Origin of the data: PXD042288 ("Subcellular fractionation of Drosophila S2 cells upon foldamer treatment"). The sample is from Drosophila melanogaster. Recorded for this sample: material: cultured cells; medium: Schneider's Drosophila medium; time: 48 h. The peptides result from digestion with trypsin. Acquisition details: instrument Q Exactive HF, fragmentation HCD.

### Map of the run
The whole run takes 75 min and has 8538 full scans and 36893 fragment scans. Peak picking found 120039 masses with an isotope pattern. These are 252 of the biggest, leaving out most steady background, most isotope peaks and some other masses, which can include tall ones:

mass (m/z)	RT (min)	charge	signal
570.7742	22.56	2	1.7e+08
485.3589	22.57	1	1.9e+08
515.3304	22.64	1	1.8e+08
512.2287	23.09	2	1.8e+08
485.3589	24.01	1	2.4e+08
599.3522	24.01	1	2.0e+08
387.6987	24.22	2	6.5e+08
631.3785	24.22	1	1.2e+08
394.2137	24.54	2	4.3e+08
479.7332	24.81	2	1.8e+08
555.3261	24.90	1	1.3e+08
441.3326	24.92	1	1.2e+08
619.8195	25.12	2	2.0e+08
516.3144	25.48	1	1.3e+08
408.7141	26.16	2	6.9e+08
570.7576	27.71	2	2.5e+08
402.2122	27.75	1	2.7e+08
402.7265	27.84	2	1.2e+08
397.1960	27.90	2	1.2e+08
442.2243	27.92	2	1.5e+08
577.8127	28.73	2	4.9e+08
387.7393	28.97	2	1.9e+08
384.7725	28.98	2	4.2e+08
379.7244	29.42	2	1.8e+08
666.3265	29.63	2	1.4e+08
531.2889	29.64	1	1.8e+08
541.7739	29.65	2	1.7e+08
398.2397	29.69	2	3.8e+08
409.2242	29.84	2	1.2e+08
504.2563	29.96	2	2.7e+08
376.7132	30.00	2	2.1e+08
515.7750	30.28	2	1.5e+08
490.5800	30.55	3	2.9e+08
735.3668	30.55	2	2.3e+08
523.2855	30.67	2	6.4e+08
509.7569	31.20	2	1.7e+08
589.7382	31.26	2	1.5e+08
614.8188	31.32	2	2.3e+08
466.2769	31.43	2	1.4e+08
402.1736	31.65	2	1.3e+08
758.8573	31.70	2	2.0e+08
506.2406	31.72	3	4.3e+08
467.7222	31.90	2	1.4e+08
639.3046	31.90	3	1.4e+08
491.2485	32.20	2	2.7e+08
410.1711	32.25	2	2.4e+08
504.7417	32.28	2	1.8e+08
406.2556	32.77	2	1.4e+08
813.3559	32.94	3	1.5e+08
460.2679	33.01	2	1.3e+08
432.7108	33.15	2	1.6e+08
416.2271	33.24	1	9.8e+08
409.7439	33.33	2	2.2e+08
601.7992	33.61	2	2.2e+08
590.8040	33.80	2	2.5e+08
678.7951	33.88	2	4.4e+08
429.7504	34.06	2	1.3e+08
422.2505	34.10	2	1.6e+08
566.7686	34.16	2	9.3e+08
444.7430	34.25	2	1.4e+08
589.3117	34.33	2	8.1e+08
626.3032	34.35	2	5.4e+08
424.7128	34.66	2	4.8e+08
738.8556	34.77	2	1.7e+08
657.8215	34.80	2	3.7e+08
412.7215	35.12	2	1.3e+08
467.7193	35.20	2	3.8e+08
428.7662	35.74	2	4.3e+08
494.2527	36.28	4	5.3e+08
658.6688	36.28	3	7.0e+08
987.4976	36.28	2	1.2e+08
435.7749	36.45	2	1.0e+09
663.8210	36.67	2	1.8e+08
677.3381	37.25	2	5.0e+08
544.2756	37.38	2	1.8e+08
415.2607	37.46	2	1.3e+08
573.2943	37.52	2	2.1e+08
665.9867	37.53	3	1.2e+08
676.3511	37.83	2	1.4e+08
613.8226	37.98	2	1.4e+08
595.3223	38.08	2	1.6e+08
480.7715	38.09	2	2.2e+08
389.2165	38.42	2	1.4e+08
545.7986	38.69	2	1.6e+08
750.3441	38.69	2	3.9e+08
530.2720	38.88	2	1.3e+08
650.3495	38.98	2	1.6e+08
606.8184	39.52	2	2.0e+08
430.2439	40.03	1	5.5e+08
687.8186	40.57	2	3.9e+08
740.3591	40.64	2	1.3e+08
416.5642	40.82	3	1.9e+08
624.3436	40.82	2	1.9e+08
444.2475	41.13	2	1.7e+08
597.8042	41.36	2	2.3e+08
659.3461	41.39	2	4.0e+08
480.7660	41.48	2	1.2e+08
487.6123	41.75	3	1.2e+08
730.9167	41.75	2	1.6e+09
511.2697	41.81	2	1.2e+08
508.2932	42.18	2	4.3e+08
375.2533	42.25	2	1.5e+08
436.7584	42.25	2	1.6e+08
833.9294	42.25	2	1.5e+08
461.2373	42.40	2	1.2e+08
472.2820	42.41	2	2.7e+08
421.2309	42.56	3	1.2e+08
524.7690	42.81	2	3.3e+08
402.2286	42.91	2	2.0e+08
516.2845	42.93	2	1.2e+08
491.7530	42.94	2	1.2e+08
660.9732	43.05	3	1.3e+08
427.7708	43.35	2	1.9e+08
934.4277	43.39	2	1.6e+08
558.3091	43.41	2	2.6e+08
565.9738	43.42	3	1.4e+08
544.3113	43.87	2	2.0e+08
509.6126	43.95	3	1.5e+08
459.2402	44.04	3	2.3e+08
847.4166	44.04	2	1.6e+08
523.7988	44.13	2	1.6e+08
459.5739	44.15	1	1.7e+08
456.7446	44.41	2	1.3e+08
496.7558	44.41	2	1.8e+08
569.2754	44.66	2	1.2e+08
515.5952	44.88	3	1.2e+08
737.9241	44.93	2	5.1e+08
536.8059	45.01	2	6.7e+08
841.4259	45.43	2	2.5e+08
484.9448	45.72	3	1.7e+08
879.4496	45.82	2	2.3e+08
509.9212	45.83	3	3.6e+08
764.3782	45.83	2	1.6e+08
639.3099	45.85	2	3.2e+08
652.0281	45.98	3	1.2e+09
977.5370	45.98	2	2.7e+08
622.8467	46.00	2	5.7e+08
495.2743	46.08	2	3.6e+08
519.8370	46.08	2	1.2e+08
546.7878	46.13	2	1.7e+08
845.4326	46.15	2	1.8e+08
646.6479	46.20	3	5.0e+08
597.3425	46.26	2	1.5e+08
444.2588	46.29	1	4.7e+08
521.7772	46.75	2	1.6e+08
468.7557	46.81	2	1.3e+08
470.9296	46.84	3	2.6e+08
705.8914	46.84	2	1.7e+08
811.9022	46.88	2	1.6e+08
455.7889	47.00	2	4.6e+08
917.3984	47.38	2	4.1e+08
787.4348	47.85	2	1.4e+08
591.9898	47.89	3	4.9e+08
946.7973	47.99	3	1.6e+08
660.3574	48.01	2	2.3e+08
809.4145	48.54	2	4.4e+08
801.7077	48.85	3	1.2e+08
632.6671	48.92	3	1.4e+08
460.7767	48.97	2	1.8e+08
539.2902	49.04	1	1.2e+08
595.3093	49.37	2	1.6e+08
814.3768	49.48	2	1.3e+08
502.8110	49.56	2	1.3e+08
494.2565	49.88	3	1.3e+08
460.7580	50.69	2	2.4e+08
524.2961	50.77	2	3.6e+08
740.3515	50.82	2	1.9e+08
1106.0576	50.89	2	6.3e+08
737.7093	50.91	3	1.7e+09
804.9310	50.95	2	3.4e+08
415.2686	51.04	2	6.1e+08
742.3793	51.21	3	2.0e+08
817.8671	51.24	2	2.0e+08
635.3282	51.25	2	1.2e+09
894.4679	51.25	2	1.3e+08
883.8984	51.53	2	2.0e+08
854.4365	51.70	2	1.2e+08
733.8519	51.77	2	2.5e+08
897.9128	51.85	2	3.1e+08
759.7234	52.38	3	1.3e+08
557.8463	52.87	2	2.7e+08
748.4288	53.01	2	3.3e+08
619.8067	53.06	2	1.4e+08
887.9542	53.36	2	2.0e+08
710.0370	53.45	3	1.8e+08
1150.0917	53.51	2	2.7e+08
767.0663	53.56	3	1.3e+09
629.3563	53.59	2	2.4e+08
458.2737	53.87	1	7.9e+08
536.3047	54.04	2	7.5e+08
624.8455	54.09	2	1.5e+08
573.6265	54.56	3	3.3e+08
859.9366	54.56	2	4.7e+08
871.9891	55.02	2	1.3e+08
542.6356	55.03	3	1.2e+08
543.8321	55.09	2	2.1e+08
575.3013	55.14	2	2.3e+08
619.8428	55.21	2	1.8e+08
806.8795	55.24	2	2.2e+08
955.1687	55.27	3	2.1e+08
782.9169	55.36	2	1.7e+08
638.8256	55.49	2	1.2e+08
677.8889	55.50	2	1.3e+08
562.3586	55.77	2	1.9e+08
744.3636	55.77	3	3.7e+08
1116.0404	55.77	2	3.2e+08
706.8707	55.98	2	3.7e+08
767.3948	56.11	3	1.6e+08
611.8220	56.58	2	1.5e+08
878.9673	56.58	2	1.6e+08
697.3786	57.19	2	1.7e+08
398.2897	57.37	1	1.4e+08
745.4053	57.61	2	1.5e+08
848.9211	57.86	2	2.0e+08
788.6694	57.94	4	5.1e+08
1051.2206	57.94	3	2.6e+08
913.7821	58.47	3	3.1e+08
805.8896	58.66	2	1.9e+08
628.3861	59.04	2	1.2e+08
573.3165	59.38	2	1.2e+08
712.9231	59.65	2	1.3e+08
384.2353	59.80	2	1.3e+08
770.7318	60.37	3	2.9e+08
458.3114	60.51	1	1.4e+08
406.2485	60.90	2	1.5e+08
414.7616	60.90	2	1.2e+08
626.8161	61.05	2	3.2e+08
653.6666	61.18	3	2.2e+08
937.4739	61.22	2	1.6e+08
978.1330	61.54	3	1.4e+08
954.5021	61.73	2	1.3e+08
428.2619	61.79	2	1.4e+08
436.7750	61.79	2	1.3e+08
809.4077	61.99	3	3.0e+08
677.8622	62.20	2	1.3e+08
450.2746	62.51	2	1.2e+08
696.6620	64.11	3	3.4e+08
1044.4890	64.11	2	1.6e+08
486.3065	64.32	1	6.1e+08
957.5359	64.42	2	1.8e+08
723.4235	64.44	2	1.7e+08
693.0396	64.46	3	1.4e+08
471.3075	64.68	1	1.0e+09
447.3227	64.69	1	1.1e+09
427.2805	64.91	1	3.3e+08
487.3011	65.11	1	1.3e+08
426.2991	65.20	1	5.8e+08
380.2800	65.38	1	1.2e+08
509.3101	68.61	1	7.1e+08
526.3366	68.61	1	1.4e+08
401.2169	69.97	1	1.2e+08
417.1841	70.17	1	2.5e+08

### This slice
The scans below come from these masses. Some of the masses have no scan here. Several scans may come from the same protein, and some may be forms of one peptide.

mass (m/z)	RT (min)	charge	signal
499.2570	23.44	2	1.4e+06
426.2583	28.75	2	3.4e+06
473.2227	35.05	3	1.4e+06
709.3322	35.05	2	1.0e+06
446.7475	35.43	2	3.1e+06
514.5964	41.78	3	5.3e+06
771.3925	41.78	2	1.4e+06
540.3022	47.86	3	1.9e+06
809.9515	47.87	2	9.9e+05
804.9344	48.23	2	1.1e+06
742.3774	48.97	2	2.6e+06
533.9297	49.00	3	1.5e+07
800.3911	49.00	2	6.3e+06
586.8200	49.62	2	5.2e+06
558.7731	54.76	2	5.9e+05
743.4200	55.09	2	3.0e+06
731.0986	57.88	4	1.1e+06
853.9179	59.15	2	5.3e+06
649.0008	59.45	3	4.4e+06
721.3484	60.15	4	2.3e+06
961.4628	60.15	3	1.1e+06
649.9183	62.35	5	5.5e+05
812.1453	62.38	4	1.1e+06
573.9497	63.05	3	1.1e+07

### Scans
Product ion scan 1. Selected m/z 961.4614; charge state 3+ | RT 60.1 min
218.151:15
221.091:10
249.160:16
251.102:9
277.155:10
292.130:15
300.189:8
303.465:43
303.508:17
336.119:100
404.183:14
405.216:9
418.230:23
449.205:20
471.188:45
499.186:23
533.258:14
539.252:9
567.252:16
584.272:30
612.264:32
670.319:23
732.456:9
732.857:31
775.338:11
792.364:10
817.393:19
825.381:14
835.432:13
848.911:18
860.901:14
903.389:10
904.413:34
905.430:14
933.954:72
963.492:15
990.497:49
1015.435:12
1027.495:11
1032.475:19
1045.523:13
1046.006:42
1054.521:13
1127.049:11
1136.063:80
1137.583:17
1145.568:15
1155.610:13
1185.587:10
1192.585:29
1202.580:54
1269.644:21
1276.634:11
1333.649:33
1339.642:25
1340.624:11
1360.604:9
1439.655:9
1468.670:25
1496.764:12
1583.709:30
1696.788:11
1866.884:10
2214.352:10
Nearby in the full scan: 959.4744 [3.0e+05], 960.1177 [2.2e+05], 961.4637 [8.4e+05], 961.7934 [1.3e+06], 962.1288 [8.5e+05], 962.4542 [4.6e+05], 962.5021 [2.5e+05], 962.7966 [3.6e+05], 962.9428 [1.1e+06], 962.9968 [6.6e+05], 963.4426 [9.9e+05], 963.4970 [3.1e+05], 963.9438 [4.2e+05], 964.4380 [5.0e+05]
Identified fragments: 218.15: y2 +AK, 418.23: y4 +AE, 533.26: y5 +D, 670.32: y6 +H, 817.39: y7 +F, 904.41: y8 +S, 1032.48: y9 +Q, 1145.57: y10 +L, 1202.58: y11 +G, 1339.64: y12 +H, 1468.67: y13 +E, 1583.71: y14 +D, 792.36: y14++, 1696.79: y15 +I, 848.91: y15++, 905.43: y16++ +L, 1866.88: y17 +G, 933.95: y17++, 990.50: y18++ +L, 1054.52: y19++ +Q, 1136.06: y20++ +Y, 1192.59: y21++ +L, 221.09: b2 +YG, 336.12: b3 +D, 499.19: b4 +Y, 612.26: b5 +L, 775.34: b6 +Y, 903.39: b7 +Q, 1015.44: y9-NH3, 1045.52: y19-H2O++, 1046.01: y19-NH3++, 1127.05: y20-H2O++, 860.90: b15-NH3++, 471.19: a4, 584.27: a5, 249.16: YL-CO internal, 277.16: YL internal, 292.13: YQ internal, 405.22: LYQ internal, 449.21: GDYL internal
Top hit: YGDYLYQLGLIDEHGLQSFHDAEAK - 99%
Source protein: Carboxypeptidase (anon-WO02059370.13, Q9VDT5)

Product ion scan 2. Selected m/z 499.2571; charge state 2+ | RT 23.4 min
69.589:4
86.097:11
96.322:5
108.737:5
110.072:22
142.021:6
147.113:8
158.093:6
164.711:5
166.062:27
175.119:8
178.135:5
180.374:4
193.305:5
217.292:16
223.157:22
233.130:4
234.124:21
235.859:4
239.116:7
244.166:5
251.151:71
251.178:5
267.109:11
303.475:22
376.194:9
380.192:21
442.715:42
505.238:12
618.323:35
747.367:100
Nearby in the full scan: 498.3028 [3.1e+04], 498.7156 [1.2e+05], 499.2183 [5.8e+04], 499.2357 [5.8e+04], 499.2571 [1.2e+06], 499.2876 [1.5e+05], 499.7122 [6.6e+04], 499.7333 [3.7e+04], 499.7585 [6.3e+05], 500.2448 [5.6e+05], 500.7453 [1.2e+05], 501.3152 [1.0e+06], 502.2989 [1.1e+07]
Identified fragments: 175.12: y1 +R, 376.19: y3 +SN, 505.24: y4 +E, 618.32: y5 +L, 747.37: y6 +E, 442.72: y7++ +H, 251.15: b2 +LH, 380.19: b3 +E, 158.09: y1-NH3, 223.16: a2, 239.12: HE-CO internal, 267.11: HE internal, 86.10: immonium L/I, 110.07: immonium H
Top hit: LHELESNR - 99%
Source protein: Widerborst, isoform H (wdb, A0A6F7R657)

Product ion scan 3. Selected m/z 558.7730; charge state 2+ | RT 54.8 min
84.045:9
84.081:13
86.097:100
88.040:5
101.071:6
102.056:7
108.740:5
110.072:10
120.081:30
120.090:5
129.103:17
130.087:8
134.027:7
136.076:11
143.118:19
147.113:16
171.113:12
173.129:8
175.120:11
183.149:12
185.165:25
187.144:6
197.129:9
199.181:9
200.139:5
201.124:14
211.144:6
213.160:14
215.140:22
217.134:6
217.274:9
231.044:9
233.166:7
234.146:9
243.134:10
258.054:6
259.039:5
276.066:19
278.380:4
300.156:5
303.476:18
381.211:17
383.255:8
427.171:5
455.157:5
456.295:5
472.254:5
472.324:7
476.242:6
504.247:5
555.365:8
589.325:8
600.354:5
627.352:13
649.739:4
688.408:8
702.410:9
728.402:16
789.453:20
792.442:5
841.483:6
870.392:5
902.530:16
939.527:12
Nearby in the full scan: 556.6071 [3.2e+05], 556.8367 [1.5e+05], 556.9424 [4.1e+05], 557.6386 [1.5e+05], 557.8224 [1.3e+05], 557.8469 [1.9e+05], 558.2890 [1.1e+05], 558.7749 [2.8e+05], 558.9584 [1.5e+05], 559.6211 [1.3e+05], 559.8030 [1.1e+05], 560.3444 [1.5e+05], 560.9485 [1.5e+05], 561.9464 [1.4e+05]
Identified fragments: 147.11: y1 +K, 234.15: y2 +S, 381.21: y3 +F, 627.35: y5 +FV, 728.40: y6 +T, 841.48: y7 +L, 276.07: b2 +C[+58.0055]N, 129.10: y1-H2O, 130.09: y1-NH3, 258.05: b2-H2O, 259.04: b2-NH3, 134.03: a1, 84.08: immonium K-NH3, 86.10: immonium L/I, 120.08: immonium F
Top hit: C[+58.0055]NLTFVFSK - 90%
Source protein: Ubiquitin-ribosomal protein eS31 fusion protein (RpS27A, P15357)

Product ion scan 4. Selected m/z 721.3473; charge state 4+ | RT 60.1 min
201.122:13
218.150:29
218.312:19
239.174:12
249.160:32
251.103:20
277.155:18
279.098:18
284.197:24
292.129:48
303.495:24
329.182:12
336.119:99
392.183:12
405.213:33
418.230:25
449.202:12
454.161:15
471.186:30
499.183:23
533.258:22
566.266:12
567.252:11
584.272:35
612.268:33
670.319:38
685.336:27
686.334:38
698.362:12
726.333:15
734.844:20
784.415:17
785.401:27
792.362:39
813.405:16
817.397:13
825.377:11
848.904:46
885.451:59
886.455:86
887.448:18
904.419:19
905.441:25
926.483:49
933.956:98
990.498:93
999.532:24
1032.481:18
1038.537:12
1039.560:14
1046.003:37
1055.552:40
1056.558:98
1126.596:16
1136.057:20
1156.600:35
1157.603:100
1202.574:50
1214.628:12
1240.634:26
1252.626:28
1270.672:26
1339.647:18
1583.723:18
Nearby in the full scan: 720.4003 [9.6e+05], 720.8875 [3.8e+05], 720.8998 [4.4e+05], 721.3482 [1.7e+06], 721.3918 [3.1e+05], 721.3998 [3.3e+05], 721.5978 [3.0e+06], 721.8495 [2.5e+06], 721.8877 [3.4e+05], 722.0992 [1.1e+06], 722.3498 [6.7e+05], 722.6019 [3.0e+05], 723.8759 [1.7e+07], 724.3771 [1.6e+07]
The same neutral mass as scan 1, in a different charge state and at about the same time. Shared peaks include scan 1's y12, y14, y14++, y15++, y16++, y17++, y18++ and y20++.
Identified fragments: 218.15: y2 +AK, 418.23: y4 +AE, 533.26: y5 +D, 670.32: y6 +H, 817.40: y7 +F, 904.42: y8 +S, 1032.48: y9 +Q, 1202.57: y11 +GL, 1339.65: y12 +H, 734.84: y13++ +E, 1583.72: y14 +D, 792.36: y14++, 848.90: y15++ +I, 566.27: y15+++, 905.44: y16++ +L, 933.96: y17++ +G, 990.50: y18++ +L, 1136.06: y20++ +YQ, 336.12: b3 +YGD, 499.18: b4 +Y, 612.27: b5 +L, 201.12: y2-NH3, 329.18: y3-H2O, 726.33: y13-NH3++, 1046.00: y19-NH3++, 471.19: a4, 584.27: a5, 249.16: YL-CO internal, 251.10: DY-CO internal, 277.16: YL internal, 279.10: DY internal, 284.20: LGL internal, 292.13: YQ internal, 392.18: DYL internal, 405.21: LYQ internal, 449.20: GDYL internal
Top hit: YGDYLYQLGLIDEHGLQSFHDAEAK - 99%
Source protein: Carboxypeptidase (anon-WO02059370.13, Q9VDT5)

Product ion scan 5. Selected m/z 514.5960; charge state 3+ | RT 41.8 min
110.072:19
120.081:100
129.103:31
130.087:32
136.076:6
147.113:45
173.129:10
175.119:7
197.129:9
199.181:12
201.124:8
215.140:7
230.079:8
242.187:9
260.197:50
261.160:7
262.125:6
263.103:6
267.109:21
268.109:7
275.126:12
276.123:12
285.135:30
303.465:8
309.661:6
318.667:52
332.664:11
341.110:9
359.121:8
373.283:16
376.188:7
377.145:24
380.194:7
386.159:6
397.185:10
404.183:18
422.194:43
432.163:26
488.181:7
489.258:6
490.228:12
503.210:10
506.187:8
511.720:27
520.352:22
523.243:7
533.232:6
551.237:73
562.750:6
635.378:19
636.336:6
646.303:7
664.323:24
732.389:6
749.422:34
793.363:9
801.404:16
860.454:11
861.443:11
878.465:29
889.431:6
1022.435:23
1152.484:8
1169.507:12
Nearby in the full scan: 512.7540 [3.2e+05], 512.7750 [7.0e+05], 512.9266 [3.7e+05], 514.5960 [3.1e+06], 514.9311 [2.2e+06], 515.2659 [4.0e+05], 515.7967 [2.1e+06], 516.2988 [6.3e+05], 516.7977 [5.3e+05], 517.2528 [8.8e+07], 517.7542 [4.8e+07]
Identified fragments: 147.11: y1 +K, 260.20: y2 +L, 373.28: y3 +I, 520.35: y4 +F, 635.38: y5 +D, 749.42: y6 +N, 878.47: y7 +E, 285.14: b2 +FH, 422.19: b3 +H, 551.24: b4 +E, 276.12: b4++, 664.32: b5 +I, 332.66: b5++, 793.36: b6 +E, 397.19: b6++, 1022.44: b8 +ND, 511.72: b8++, 1169.51: b9 +F, 129.10: y1-H2O, 130.09: y1-NH3, 242.19: y2-H2O, 732.39: y6-NH3, 860.45: y7-H2O, 861.44: y7-NH3, 404.18: b3-H2O, 533.23: b4-H2O, 503.21: b8-NH3++, 1152.48: b9-NH3, 523.24: a4, 230.08: ND internal, 261.16: FI internal, 263.10: DF internal, 267.11: HE internal, 275.13: HH internal, 341.11: END-H2O internal, 359.12: END internal, 376.19: DFI internal, 377.15: NDF internal, 380.19: HEI internal, 490.23: NDFI internal, 506.19: ENDF internal, 110.07: immonium H, 120.08: immonium F
Top hit: FHHEIENDFILK - 99%
Source protein: TIP41-like protein (Dmel\CG9578, Q9W5W6)

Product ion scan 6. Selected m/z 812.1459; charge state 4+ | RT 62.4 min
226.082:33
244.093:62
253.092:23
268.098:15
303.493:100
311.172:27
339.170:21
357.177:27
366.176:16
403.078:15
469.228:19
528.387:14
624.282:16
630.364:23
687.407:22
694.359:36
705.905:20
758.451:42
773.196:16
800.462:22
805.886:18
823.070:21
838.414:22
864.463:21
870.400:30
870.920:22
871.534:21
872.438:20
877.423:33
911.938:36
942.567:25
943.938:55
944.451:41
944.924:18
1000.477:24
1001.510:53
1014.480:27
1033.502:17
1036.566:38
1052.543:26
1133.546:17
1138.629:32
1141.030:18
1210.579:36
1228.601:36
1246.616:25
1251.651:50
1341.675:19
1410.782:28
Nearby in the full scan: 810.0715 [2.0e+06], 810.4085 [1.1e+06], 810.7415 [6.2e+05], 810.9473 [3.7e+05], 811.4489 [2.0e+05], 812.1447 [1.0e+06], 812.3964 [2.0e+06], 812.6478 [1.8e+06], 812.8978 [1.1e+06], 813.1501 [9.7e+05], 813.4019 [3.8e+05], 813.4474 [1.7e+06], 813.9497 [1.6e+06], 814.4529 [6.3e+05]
Identified fragments: 694.36: y6, 864.46: y8 +GI, 1001.51: y9 +H, 805.89: y14++, 870.40: y15++ +E, 943.94: y16++ +F, 1000.48: y17++ +L, 244.09: b2 +EN, 357.18: b3 +I, 1246.62: b10, 800.46: y8-CH4SO, 1052.54: y10-CH4SO, 911.94: y16-CH4SO++, 226.08: b2-H2O, 339.17: b3-H2O, 1014.48: b8-H2O, 1228.60: b10-H2O, 1341.68: b11-H2O, 366.18: HDL internal
Top hit: ENIIFYHDLTLFEDELHDHGISVM[Oxidation]SVR - 90%
Source protein: TIP41-like protein (Dmel\CG9578, Q9W5W6)

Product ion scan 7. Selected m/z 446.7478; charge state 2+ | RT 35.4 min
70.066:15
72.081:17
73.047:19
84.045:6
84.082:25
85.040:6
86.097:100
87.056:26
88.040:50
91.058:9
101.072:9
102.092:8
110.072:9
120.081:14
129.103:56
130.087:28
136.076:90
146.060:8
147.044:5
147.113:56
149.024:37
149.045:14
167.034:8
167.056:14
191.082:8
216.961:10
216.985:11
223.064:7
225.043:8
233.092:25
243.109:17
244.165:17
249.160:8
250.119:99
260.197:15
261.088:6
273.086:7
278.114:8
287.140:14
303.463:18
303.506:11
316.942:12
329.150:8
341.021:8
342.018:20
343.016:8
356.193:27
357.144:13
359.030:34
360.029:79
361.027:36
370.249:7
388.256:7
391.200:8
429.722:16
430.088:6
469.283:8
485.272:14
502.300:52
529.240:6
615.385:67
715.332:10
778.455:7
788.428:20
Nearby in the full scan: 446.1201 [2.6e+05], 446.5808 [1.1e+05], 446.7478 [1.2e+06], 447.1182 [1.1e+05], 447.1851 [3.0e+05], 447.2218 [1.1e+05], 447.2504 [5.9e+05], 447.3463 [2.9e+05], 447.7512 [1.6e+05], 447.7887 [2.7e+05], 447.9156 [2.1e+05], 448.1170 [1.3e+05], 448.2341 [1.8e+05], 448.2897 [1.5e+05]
Identified fragments: 147.11: y1 +K, 260.20: y2 +L, 388.26: y3 +Q, 502.30: y4 +N, 615.39: y5 +L, 778.46: y6 +Y, 278.11: b2 +NY, 391.20: b3 +L, 129.10: y1-H2O, 130.09: y1-NH3, 485.27: y4-NH3, 261.09: b2-NH3, 87.06: a1, 250.12: a2, 243.11: NQ internal, 356.19: LNQ internal, 84.05: immonium Q-NH3, 84.08: immonium K-NH3, 86.10: immonium L/I, 101.07: immonium Q, 136.08: immonium Y
Top hit: NYLNQLK - 99%
Source protein: Carboxypeptidase (anon-WO02059370.13, Q9VDT5)

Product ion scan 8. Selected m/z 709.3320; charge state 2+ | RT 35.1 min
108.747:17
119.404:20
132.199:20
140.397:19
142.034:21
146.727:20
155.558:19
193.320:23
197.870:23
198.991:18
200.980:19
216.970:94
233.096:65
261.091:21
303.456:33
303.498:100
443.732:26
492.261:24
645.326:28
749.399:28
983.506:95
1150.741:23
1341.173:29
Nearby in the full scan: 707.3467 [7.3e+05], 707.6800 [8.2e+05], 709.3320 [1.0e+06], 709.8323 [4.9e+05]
Identified fragments: 749.40: y6, 443.73: y7++ +H, 983.51: y8 +P, 492.26: y8++, 261.09: b2 +C[+58.0055]V, 233.10: a2
Top hit: C[+58.0055]VSSPHFQVAER - 90%
Source protein: Widerborst, isoform H (wdb, A0A6F7R657)

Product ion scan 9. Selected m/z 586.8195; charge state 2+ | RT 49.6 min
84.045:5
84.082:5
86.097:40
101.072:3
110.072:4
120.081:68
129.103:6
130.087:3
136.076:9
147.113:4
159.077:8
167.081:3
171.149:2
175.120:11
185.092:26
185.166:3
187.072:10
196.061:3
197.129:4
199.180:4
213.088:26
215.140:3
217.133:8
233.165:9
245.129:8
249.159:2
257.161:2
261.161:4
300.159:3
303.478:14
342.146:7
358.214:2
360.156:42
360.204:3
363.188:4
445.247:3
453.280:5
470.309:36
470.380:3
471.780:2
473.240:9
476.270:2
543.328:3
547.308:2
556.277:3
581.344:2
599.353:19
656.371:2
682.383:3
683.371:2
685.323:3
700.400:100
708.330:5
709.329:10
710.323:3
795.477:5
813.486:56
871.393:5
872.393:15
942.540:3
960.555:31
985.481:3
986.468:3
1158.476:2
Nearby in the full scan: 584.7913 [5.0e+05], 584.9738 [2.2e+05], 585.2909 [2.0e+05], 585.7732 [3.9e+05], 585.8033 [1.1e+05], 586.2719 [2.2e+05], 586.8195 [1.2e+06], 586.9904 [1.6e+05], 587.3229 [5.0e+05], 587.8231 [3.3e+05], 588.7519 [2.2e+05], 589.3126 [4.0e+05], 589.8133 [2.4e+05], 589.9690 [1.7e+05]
Identified fragments: 175.12: y1 +R, 470.31: y4 +PVV, 599.35: y5 +E, 700.40: y6 +T, 813.49: y7 +L, 960.56: y8 +F, 213.09: b2 +DP, 360.16: b3 +F, 473.24: b4 +L, 257.16: y2-NH3, 453.28: y4-NH3, 581.34: y5-H2O, 682.38: y6-H2O, 683.37: y6-NH3, 795.48: y7-H2O, 942.54: y8-H2O, 471.78: y8-H2O++, 342.15: b3-H2O, 556.28: b5-H2O, 685.32: b6-H2O, 185.09: a2, 445.25: a4, 197.13: PV internal, 215.14: LT internal, 217.13: PF-CO internal, 233.17: FL-CO internal, 245.13: PF internal, 261.16: FL internal, 358.21: PFL internal, 84.05: immonium E-H2O, 86.10: immonium L/I, 120.08: immonium F
Top hit: DPFLTEPVVR - 99%
Source protein: Widerborst, isoform H (wdb, A0A6F7R657)

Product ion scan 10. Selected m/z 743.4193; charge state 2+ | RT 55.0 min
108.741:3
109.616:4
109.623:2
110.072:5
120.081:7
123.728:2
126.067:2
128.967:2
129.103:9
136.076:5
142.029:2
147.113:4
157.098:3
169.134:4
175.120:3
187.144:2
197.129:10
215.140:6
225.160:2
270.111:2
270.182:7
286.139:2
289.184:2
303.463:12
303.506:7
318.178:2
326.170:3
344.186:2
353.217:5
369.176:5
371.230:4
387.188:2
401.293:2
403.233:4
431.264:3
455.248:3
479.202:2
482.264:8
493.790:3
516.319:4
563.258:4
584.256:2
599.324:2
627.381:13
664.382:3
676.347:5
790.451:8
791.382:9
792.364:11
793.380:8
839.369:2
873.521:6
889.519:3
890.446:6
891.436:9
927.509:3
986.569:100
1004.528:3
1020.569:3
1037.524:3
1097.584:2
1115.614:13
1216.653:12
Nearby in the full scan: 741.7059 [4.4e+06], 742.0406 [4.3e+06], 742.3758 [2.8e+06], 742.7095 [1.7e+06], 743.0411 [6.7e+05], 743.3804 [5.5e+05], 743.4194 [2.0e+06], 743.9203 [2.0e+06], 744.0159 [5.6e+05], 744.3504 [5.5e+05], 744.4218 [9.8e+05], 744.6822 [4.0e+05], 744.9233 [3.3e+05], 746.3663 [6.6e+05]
Identified fragments: 175.12: y1 +R, 401.29: y3 +II, 627.38: y5 +PE, 790.45: y6 +Y, 889.52: y7 +V, 986.57: y8 +P, 493.79: y8++, 1115.61: y9 +E, 1216.65: y10 +T, 157.10: b2 +GV, 270.18: b3 +L, 371.23: b4 +T, 353.22: b4-H2O, 482.26: b5-H2O, 129.10: a2, 169.13: PV-CO internal, 187.14: LT-CO internal, 197.13: PV internal, 215.14: LT internal, 326.17: EPV internal, 344.19: LTE internal, 136.08: immonium Y
Top hit: GVLTEPVYPEIIR - 99%
Source protein: Widerborst, isoform H (wdb, A0A6F7R657)

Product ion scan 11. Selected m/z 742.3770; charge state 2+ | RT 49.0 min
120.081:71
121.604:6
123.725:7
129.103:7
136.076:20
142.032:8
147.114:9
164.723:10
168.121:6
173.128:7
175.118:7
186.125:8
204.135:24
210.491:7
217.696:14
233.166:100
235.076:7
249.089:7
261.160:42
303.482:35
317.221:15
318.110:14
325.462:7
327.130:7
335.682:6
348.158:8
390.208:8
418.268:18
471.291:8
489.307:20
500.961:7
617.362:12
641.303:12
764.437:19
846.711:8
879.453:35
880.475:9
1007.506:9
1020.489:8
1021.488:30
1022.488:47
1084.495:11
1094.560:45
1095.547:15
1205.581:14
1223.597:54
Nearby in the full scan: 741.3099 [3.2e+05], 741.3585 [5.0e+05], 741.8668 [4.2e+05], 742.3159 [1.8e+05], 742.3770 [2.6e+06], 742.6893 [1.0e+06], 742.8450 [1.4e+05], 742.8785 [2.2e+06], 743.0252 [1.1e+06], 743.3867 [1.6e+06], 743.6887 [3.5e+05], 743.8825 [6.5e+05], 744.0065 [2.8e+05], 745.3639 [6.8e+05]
Identified fragments: 147.11: y1 +K, 204.14: y2 +G, 317.22: y3 +I, 418.27: y4 +T, 489.31: y5 +A, 617.36: y6 +Q, 764.44: y7 +F, 879.45: y8 +D, 1007.51: y9 +Q, 1094.56: y10 +S, 1223.60: y11 +E, 261.16: b2 +FL, 390.21: b3 +E, 129.10: y1-H2O, 186.13: y2-H2O, 471.29: y5-H2O, 1205.58: y11-H2O, 233.17: a2, 120.08: immonium F
Top hit: FLESQDFQATIGK - 99%
Source protein: Widerborst, isoform H (wdb, A0A6F7R657)

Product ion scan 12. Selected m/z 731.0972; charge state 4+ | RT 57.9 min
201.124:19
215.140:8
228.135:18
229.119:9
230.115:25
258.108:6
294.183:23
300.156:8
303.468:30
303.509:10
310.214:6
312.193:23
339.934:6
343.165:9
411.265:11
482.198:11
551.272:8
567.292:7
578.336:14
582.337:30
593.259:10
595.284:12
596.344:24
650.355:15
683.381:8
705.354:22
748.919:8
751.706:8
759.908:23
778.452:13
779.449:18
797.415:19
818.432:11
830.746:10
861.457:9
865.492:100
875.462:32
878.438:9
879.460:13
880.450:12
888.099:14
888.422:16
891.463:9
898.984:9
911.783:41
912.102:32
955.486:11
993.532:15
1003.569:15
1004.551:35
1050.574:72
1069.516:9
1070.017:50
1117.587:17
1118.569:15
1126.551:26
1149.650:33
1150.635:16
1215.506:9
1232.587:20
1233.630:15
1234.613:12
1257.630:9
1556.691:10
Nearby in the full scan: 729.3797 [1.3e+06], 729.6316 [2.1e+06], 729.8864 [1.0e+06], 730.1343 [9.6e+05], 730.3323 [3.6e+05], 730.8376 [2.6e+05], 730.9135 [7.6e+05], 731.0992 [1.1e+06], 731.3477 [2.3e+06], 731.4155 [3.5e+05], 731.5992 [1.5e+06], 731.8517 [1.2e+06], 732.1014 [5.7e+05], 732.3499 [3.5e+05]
Identified fragments: no ion series assigned
Top hit: no reliable match

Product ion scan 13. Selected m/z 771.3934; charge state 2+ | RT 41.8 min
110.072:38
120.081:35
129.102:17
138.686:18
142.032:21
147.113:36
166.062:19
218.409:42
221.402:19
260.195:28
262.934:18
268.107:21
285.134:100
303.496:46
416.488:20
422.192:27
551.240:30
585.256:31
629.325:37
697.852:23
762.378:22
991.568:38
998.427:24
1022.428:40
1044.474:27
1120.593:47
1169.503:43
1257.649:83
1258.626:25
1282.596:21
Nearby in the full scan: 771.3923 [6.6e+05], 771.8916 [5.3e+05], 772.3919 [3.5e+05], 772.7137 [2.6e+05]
The same neutral mass as scan 5, at another charge and at about the same time. Recurring here: that scan's b2, b3, b4, b8, b9, y1 and y2.
Identified fragments: 147.11: y1 +K, 260.20: y2 +L, 1120.59: y9, 1257.65: y10 +H, 629.33: y10++, 697.85: y11++ +H, 285.13: b2 +FH, 422.19: b3 +H, 551.24: b4 +E, 1022.43: b8, 1169.50: b9 +F, 585.26: b9++, 1282.60: b10 +I, 129.10: y1-H2O, 762.38: precursor-H2O++, 110.07: immonium H, 120.08: immonium F
Top hit: FHHEIENDFILK - 99%
Source protein: TIP41-like protein (Dmel\CG9578, Q9W5W6)

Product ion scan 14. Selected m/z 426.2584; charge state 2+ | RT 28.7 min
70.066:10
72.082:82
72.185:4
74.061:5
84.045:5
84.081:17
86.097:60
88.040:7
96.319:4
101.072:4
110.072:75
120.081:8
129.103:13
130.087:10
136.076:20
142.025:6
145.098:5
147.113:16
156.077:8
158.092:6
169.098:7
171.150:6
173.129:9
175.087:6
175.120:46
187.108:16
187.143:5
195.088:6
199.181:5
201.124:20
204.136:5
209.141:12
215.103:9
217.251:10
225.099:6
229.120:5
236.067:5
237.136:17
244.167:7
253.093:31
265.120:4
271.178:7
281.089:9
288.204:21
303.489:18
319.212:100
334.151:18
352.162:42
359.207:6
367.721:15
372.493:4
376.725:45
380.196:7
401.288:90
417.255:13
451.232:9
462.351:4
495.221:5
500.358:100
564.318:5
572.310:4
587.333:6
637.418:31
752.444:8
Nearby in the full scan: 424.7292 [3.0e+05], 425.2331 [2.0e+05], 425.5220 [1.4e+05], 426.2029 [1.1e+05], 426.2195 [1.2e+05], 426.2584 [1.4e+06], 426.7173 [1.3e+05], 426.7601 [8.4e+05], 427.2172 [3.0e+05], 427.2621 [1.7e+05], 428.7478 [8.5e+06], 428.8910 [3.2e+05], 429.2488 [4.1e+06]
Identified fragments: 175.12: y1 +R, 288.20: y2 +I, 401.29: y3 +L, 500.36: y4 +V, 637.42: y5 +H, 319.21: y5++, 752.44: y6 +D, 376.73: y6++, 215.10: b2 +VD, 352.16: b3 +H, 451.23: b4 +V, 564.32: b5 +L, 158.09: y1-NH3, 271.18: y2-NH3, 367.72: y6-H2O++, 334.15: b3-H2O, 187.11: a2, 417.26: precursor-H2O++, 209.14: HV-CO internal, 225.10: DH-CO internal, 237.14: HV internal, 253.09: DH internal, 72.08: immonium V, 86.10: immonium L/I, 88.04: immonium D, 110.07: immonium H
Top hit: VDHVLIR - 99%
Source protein: TIP41-like protein (Dmel\CG9578, Q9W5W6)

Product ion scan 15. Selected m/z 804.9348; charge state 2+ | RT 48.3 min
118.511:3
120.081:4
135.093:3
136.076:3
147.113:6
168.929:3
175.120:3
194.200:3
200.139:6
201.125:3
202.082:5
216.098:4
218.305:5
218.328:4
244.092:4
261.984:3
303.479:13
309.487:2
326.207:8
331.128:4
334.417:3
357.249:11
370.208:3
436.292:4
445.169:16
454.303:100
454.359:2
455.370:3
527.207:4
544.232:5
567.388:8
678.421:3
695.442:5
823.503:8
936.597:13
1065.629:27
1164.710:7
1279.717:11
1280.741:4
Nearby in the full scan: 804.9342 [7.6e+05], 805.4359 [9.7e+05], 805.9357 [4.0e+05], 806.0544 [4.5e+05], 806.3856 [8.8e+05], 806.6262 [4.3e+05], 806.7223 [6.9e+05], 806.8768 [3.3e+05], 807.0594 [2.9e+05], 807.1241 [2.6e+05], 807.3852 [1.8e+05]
Identified fragments: 147.11: y1 +K, 357.25: y3 +PL, 454.30: y4 +P, 567.39: y5 +L, 695.44: y6 +Q, 823.50: y7 +Q, 936.60: y8 +L, 1065.63: y9 +E, 1164.71: y10 +V, 1279.72: y11 +D, 202.08: b2 +NS, 445.17: b4 +QD, 544.23: b5 +V, 436.29: y4-H2O, 678.42: y6-NH3, 527.21: b5-NH3, 216.10: SQ internal, 244.09: QD internal, 370.21: LQQ internal
Top hit: NSQDVELQQLPPLK - 99%
Source protein: Widerborst, isoform H (wdb, A0A6F7R657)

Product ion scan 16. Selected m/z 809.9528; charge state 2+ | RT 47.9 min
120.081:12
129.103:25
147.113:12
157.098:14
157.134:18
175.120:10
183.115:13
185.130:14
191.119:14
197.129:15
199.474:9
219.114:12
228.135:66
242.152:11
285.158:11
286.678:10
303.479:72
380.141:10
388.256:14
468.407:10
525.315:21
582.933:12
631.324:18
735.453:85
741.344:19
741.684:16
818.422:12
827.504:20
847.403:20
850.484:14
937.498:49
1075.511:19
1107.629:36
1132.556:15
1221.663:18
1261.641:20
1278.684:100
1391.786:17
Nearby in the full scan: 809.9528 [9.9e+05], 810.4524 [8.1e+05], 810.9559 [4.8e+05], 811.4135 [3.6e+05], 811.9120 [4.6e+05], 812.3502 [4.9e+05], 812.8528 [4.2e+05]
Identified fragments: 147.11: y1 +K, 388.26: y3 +QL, 525.32: y4 +H, 735.45: y6 +PL, 850.48: y7 +D, 1221.66: y11, 1278.68: y12 +G, 157.10: b2 +GV, 228.14: b3 +A, 129.10: a2, 157.13: AI-CO internal, 185.13: AI internal, 242.15: QL internal, 285.16: IGN internal
Top hit: GVAIGNGLSDPLHQLK - 99%
Source protein: Carboxypeptidase (anon-WO02059370.13, Q9VDT5)

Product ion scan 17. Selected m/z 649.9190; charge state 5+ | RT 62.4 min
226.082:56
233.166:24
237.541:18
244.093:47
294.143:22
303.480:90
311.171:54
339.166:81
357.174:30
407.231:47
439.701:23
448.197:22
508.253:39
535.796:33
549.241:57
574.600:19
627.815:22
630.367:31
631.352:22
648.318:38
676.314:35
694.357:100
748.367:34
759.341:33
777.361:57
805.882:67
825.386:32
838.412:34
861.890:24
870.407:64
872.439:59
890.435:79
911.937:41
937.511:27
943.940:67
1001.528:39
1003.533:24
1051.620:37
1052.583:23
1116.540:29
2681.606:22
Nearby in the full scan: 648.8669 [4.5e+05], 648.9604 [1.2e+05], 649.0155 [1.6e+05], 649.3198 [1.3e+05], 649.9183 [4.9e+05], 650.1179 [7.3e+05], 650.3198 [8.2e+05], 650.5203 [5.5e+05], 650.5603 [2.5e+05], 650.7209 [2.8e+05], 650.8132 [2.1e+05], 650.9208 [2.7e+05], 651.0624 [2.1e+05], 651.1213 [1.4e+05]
Same neutral mass as scan 6, in a different charge state and at about the same time. Recurring here: that scan's b2, b3, y6, y9, y14++, y15++ and y16++.
Identified fragments: 508.25: y4, 694.36: y6 +SV, 1001.53: y9 +HGI, 1116.54: y10 +D, 748.37: y13++ +ELH, 805.88: y14++ +D, 870.41: y15++ +E, 943.94: y16++ +F, 244.09: b2 +EN, 357.17: b3 +I, 861.89: y15-NH3++, 911.94: y16-CH4SO++, 226.08: b2-H2O, 339.17: b3-H2O, 448.20: FYH internal
Top hit: ENIIFYHDLTLFEDELHDHGISVM[Oxidation]SVR - 90%
Source protein: TIP41-like protein (Dmel\CG9578, Q9W5W6)

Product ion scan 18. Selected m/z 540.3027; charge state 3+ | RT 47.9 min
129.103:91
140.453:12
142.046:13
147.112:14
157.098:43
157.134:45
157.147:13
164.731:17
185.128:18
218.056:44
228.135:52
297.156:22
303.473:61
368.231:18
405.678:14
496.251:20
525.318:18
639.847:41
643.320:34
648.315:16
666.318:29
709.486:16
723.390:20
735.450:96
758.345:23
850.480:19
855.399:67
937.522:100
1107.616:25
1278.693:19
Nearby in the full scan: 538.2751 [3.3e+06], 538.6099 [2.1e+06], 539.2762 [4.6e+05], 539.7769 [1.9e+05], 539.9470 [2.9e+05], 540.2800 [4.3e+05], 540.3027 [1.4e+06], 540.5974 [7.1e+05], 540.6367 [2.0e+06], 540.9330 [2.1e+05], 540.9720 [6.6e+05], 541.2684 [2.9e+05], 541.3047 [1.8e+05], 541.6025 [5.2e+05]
Same neutral mass as scan 16, at another charge and at about the same time. Recurring here: scan 16's b2, b3, y1, y4, y6, y7 and y12.
Identified fragments: 147.11: y1 +K, 525.32: y4 +HQL, 735.45: y6 +PL, 368.23: y6++, 850.48: y7 +D, 937.52: y8 +S, 1107.62: y10 +GL, 1278.69: y12 +GN, 639.85: y12++, 157.10: b2 +GV, 228.14: b3 +A, 723.39: y14-NH3++, 129.10: a2, 157.13: AI-CO internal, 185.13: AI internal
Top hit: GVAIGNGLSDPLHQLK - 99%
Source protein: Carboxypeptidase (anon-WO02059370.13, Q9VDT5)

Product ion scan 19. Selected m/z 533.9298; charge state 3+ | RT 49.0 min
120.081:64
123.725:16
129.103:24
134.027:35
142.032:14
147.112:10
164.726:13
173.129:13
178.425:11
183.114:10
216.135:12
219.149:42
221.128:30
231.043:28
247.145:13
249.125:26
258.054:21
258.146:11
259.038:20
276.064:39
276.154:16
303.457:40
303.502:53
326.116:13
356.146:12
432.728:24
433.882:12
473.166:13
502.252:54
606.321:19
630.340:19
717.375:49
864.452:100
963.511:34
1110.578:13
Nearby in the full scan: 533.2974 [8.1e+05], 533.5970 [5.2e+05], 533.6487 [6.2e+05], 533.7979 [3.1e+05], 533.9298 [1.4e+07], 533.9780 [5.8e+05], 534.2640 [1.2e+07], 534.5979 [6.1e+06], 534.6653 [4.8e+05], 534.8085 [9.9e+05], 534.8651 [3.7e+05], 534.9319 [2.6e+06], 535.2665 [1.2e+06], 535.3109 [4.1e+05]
Compared with scan 3, the neutral mass is about 483.24 Da heavier. Recurring here: that scan's b2 and y1. Moved by the same mass: that scan's y2 to 717.38 (y6 here), y3 to 864.45 (y7 here), y5 to 1110.58 (y9 here).
Identified fragments: 147.11: y1 +K, 276.15: y2 +E, 502.25: y4 +PE, 630.34: y5 +K, 717.38: y6 +S, 864.45: y7 +F, 432.73: y7++, 963.51: y8 +V, 1110.58: y9 +F, 606.32: y10++ +T, 276.06: b2 +C[+58.0055]N, 129.10: y1-H2O, 258.15: y2-H2O, 258.05: b2-H2O, 259.04: b2-NH3, 473.17: b4-NH3, 134.03: a1, 216.14: SK internal, 219.15: FV-CO internal, 221.13: TF-CO internal, 247.15: FV internal, 249.13: TF internal, 356.15: PEE internal, 120.08: immonium F
Top hit: C[+58.0055]NLTFVFSKPEEK - 90%
Source protein: Ubiquitin-ribosomal protein eS31 fusion protein (RpS27A, P15357)

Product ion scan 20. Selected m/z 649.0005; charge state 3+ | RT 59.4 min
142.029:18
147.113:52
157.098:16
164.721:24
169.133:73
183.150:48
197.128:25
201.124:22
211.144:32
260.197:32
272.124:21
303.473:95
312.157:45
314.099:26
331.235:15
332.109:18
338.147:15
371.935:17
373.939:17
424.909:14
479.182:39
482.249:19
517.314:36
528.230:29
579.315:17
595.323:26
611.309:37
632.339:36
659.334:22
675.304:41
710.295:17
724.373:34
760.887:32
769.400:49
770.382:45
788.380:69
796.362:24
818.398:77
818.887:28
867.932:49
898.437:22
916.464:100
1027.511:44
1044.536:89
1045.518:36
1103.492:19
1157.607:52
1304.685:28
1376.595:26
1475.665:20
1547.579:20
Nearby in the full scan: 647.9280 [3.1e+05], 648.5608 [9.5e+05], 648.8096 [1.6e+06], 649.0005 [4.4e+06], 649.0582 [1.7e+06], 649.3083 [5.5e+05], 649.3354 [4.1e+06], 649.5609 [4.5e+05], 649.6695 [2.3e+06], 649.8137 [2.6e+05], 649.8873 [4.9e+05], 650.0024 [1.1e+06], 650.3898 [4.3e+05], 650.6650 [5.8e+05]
Identified fragments: 147.11: y1 +K, 260.20: y2 +I, 331.24: y3 +A, 517.31: y4 +W, 632.34: y5 +D, 769.40: y6 +H, 916.46: y7 +F, 1044.54: y8 +Q, 1157.61: y9 +I, 579.32: y9++, 1304.69: y10 +F, 760.89: y12++ +SE, 818.40: y13++ +D, 867.93: y14++ +V, 611.31: y15+++ +P, 211.14: b2 +LP, 788.38: b7, 1027.51: y8-NH3, 770.38: b7-H2O, 183.15: a2, 169.13: PV-CO internal, 197.13: PV internal, 312.16: PVD internal, 314.10: DSE-H2O internal, 332.11: DSE internal, 528.23: PVDSE internal, 675.30: PVDSEF internal
Top hit: LPVDSEFIQFHDWAIK - 99%
Source protein: TIP41-like protein (Dmel\CG9578, Q9W5W6)

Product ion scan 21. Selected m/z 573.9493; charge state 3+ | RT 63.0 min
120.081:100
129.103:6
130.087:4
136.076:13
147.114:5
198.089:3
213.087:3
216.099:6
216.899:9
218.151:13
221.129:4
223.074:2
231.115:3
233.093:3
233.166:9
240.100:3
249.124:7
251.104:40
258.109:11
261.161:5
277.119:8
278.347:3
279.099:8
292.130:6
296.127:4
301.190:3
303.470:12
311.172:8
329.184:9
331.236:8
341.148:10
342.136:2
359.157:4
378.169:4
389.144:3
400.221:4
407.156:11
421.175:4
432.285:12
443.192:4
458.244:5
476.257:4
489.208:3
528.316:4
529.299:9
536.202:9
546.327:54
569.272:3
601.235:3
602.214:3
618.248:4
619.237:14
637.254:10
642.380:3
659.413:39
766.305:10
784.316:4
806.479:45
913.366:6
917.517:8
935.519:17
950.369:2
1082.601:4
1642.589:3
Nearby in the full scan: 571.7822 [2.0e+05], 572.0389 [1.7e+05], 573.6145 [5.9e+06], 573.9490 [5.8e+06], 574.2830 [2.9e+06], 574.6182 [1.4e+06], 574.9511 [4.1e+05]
Identified fragments: no ion series assigned
Top hit: unidentified

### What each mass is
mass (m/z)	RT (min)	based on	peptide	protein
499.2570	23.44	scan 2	LHELESNR	wdb
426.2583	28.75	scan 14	VDHVLIR	TIP41-like protein (Q9W5W6)
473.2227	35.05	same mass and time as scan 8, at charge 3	C[+58.0055]VSSPHFQVAER	wdb
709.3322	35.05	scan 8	C[+58.0055]VSSPHFQVAER	wdb
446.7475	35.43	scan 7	NYLNQLK	Carboxypeptidase (Q9VDT5)
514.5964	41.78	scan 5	FHHEIENDFILK	TIP41-like protein (Q9W5W6)
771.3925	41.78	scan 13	FHHEIENDFILK	TIP41-like protein (Q9W5W6)
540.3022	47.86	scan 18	GVAIGNGLSDPLHQLK	Carboxypeptidase (Q9VDT5)
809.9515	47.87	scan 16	GVAIGNGLSDPLHQLK	Carboxypeptidase (Q9VDT5)
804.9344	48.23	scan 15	NSQDVELQQLPPLK	wdb
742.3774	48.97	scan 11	FLESQDFQATIGK	wdb
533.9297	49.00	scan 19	C[+58.0055]NLTFVFSKPEEK	RpS27A
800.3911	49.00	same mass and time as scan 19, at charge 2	C[+58.0055]NLTFVFSKPEEK	RpS27A
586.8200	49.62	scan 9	DPFLTEPVVR	wdb
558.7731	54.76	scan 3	C[+58.0055]NLTFVFSK	RpS27A
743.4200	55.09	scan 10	GVLTEPVYPEIIR	wdb
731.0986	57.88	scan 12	not assigned	-
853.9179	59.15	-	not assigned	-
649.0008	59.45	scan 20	LPVDSEFIQFHDWAIK	TIP41-like protein (Q9W5W6)
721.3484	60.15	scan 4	YGDYLYQLGLIDEHGLQSFHDAEAK	Carboxypeptidase (Q9VDT5)
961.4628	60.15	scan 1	YGDYLYQLGLIDEHGLQSFHDAEAK	Carboxypeptidase (Q9VDT5)
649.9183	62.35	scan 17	ENIIFYHDLTLFEDELHDHGISVM[Oxidation]SVR	TIP41-like protein (Q9W5W6)
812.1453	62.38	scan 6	ENIIFYHDLTLFEDELHDHGISVM[Oxidation]SVR	TIP41-like protein (Q9W5W6)
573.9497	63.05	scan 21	not assigned	-

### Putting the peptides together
- Scans 1, 4, 7, 16 and 18: 3 peptides of Carboxypeptidase (anon-WO02059370.13, Q9VDT5). These scans cover residues 247-287 and 413-419 of its 482 residues.
- Scans 2, 8, 9, 10, 11 and 15: 6 peptides of Widerborst, isoform H (wdb, A0A6F7R657). These scans cover residues 218-231, 285-297, 341-353, 475-484, 531-542 and 630-637 of its 709 residues.
- Scans 3 and 19: 2 peptides of Ubiquitin-ribosomal protein eS31 fusion protein (RpS27A, P15357). These scans cover residues 144-156 of its 156 residues.
- Scans 5, 6, 13, 14, 17 and 20: 4 peptides of TIP41-like protein (Dmel\CG9578, Q9W5W6). These scans cover residues 11-26, 163-189, 207-213 and 219-230 of its 272 residues.